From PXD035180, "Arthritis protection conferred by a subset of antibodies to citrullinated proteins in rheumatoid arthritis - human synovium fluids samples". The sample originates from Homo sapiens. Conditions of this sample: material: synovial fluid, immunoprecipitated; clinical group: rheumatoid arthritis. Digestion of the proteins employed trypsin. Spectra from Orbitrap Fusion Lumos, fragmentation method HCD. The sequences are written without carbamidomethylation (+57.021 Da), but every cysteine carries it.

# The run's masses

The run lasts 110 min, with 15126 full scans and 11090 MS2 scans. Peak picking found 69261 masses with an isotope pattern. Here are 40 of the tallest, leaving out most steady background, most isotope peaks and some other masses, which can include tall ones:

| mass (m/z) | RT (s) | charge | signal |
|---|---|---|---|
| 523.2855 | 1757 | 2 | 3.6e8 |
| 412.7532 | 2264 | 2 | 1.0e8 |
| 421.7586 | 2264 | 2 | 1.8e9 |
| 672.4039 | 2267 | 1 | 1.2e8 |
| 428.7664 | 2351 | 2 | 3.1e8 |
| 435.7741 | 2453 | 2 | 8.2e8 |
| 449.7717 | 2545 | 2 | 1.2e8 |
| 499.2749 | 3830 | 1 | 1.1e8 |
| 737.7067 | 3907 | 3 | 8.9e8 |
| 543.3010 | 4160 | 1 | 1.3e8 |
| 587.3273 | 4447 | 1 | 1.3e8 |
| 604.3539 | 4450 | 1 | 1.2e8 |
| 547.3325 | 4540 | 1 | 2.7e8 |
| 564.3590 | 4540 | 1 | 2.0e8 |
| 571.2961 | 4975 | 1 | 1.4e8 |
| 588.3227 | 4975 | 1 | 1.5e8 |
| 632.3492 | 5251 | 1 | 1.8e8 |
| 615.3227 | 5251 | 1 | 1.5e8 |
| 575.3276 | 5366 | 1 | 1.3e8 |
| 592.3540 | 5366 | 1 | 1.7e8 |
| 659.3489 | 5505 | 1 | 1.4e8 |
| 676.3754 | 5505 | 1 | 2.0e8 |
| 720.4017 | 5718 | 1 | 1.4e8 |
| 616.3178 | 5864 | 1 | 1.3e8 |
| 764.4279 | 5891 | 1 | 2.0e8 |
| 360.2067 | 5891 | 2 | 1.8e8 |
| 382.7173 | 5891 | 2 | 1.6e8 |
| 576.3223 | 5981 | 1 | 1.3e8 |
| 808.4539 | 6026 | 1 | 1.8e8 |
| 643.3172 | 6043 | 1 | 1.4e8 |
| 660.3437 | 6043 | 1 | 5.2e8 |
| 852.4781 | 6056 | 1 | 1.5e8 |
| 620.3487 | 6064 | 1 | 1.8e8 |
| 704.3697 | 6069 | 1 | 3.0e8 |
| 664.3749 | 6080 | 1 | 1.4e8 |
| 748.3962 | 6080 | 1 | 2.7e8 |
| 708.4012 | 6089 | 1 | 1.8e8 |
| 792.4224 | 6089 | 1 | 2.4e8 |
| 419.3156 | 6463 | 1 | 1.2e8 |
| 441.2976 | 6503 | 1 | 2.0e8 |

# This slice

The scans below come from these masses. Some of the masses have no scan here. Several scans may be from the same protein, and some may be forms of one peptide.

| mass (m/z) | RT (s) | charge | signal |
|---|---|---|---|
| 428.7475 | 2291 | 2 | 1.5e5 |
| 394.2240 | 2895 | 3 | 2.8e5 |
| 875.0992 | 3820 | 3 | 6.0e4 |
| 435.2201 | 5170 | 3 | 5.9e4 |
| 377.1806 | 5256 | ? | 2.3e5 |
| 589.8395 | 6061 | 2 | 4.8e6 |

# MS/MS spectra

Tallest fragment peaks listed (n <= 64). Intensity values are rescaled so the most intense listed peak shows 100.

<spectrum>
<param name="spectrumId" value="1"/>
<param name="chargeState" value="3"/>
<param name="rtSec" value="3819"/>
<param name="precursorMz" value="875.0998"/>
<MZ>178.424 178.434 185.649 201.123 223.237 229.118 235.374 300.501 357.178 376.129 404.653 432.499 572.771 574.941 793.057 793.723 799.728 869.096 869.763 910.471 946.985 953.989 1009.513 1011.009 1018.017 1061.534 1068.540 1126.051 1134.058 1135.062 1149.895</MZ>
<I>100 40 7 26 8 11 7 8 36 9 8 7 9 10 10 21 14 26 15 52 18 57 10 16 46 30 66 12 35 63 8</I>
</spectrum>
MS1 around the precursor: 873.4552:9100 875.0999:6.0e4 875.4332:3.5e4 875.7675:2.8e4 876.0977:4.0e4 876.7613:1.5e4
Top hit: none found

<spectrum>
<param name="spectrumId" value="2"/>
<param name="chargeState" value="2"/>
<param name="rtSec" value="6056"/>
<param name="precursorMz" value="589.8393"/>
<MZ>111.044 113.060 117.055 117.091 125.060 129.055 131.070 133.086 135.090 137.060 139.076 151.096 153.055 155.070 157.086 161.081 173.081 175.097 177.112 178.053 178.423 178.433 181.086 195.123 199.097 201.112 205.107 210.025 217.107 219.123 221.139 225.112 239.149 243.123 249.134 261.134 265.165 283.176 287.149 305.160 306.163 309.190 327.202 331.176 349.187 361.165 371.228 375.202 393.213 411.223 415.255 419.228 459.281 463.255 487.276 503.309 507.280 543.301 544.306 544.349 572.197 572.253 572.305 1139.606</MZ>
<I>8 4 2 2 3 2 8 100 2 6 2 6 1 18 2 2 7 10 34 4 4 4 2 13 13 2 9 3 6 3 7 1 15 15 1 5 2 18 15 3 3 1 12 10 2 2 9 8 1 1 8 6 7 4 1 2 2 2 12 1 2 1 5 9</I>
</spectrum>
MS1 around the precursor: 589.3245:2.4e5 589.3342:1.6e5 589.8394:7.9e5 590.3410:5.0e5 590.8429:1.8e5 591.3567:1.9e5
Top hit: unknown

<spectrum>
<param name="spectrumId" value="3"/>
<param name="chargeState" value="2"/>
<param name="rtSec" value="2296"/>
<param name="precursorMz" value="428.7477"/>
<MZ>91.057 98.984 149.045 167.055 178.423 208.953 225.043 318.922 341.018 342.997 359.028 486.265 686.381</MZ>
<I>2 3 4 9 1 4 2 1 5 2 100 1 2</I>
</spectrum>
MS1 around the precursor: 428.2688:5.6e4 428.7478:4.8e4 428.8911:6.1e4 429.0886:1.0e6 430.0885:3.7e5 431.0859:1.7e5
Top hit: GLLSDPVR (prob. 70%); or something else (prob. 30%)
Source protein: GPI-anchor transamidase component GPAA1 (GPAA1, O43292), if the peptide is right
Peaks accounted for: 686.381 y6, 486.265 b5

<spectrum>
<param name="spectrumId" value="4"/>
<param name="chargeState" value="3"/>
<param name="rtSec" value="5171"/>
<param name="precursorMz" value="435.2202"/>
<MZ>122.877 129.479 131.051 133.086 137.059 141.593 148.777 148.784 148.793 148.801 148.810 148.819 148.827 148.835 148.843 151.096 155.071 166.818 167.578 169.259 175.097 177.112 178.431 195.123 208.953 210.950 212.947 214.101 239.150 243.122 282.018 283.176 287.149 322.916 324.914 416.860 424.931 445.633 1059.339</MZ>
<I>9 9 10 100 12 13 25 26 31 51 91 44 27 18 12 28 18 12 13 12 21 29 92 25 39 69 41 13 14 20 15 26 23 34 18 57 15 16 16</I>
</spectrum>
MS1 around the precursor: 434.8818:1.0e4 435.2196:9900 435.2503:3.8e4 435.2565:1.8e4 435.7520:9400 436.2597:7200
Top hit: unidentified

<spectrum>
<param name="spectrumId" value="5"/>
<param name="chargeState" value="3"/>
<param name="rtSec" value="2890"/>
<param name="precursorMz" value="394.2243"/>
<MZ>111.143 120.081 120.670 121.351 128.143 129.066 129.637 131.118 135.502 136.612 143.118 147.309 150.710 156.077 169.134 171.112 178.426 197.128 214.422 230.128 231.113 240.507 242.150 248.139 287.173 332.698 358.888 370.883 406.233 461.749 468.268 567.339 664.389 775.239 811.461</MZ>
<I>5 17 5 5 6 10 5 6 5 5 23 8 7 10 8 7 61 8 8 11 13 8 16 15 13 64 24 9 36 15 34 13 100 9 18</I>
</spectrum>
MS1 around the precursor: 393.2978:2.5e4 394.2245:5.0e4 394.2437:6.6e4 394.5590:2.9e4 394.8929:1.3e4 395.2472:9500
Top hit: AGLQFPVGRVH (prob. 99%)
Source protein: Histone H2A type 2-A (H2AC18, Q6FI13) (or a close relative)
Peaks accounted for: 156.077 y1, 468.268 y4, 567.339 y5, 664.389 y6, 332.698 y6^2+, 811.461 y7, 406.233 y7^2+, 129.066 b2, 242.150 b3, 461.749 y8-NH3^2+, 143.118 internal GL-CO, 169.134 internal PV-CO, 171.112 internal GL, 197.128 internal PV, 120.081 imm F

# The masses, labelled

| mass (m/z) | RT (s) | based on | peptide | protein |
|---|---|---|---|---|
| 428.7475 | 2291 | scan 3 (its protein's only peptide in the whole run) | GLLSDPVR (uncertain) | GPAA1, if the peptide is right (rests on one peptide) |
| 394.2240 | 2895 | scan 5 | AGLQFPVGRVH | H2AC18 (or a close relative) |
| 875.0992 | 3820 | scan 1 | unknown | - |
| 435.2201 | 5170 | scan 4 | unknown | - |
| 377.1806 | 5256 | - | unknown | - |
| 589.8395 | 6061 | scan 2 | probably a PEG-type polymer or detergent, one of a series with steps of C2H4O | - |